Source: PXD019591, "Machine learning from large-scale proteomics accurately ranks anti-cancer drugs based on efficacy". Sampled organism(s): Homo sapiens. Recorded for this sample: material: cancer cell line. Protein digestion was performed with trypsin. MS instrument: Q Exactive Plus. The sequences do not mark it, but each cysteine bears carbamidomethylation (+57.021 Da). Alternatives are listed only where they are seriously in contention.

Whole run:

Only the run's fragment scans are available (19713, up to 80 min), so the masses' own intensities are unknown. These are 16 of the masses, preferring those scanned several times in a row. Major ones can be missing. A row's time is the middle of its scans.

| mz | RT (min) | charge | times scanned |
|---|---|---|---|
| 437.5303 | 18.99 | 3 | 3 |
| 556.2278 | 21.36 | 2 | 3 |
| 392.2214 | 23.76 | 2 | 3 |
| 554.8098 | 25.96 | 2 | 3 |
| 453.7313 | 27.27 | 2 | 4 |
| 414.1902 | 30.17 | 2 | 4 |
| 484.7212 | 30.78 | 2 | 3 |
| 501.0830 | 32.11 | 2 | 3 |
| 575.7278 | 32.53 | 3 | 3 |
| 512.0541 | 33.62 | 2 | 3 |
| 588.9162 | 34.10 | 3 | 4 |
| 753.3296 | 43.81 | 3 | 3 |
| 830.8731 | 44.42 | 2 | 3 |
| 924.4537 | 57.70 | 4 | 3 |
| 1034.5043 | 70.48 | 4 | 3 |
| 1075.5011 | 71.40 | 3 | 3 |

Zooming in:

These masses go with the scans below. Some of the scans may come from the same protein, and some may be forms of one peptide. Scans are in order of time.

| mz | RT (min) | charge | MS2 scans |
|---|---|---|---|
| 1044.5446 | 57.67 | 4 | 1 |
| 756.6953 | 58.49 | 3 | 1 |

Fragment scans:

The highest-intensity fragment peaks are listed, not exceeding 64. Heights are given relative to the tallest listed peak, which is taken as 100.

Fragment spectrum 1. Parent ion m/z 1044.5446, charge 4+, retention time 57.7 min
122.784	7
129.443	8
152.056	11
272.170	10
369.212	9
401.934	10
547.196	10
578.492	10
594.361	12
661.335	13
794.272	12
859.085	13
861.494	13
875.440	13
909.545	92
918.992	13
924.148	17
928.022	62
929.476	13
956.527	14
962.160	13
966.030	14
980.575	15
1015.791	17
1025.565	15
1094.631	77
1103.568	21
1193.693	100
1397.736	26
Peak labels: y2 +PR = 272.170 | y8 = 909.545 | y9 +A = 980.575 | y10 +N = 1094.631 | y11 +V = 1193.693 | y19++ = 1025.565 | b6 = 594.361 | y17-NH3++ = 918.992 | b15-H3PO4 = 1397.736 | internal-GTPL = 369.212 | internal-PHVNNV = 661.335
Proposed peptide: KPGTPLPPPATSPSS(+79.97)PRPLS(+79.97)PVPHVNNVVNAPLSINIPR
Est. probability: 15%
Other possibilities: KPGTPLPPPATS(+79.97)PSSPRPLS(+79.97)PVPHVNNVVNAPLSINIPR (confidence 15%); KPGTPLPPPATS(+79.97)PSS(+79.97)PRPLSPVPHVNNVVNAPLSINIPR (confidence 10%); another sequence or form (confidence 60%)
The peaks do not settle the modification site.
From: Serine/threonine-protein phosphatase 2A regulatory subunit B'' subunit alpha (PPP2R3A, Q06190), if the peptide is right

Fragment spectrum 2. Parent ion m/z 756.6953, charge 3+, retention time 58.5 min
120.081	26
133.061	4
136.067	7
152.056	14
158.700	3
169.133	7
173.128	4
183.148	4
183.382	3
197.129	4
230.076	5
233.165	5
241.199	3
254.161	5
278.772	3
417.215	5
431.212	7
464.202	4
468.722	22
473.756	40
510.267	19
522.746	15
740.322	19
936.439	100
Peak labels: y4 = 510.267 | y6 +DD = 740.322 | y8 +PV = 936.439 | y8++ = 468.722 | b2 +RP = 254.161 | b8-H3PO4++ = 431.212 | internal-PV-CO = 169.133 | internal-PV = 197.129 | immonium F = 120.081
Proposed peptide: RPTPQDS(+79.97)PIFLPVDDTSFR
Est. probability: 60%
Other possibilities: RPT(+79.97)PQDSPIFLPVDDTSFR (confidence 30%)
The peaks do not settle the modification site.
From: Fatty acid synthase (FASN, P49327)

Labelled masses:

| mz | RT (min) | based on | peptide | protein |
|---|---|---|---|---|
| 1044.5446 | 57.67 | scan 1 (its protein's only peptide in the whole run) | KPGTPLPPPATSPSS(+79.97)PRPLS(+79.97)PVPHVNNVVNAPLSINIPR (only a guess) | PPP2R3A, if the peptide is right (rests on one peptide) |
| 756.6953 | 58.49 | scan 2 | RPTPQDS(+79.97)PIFLPVDDTSFR (site uncertain) | FASN |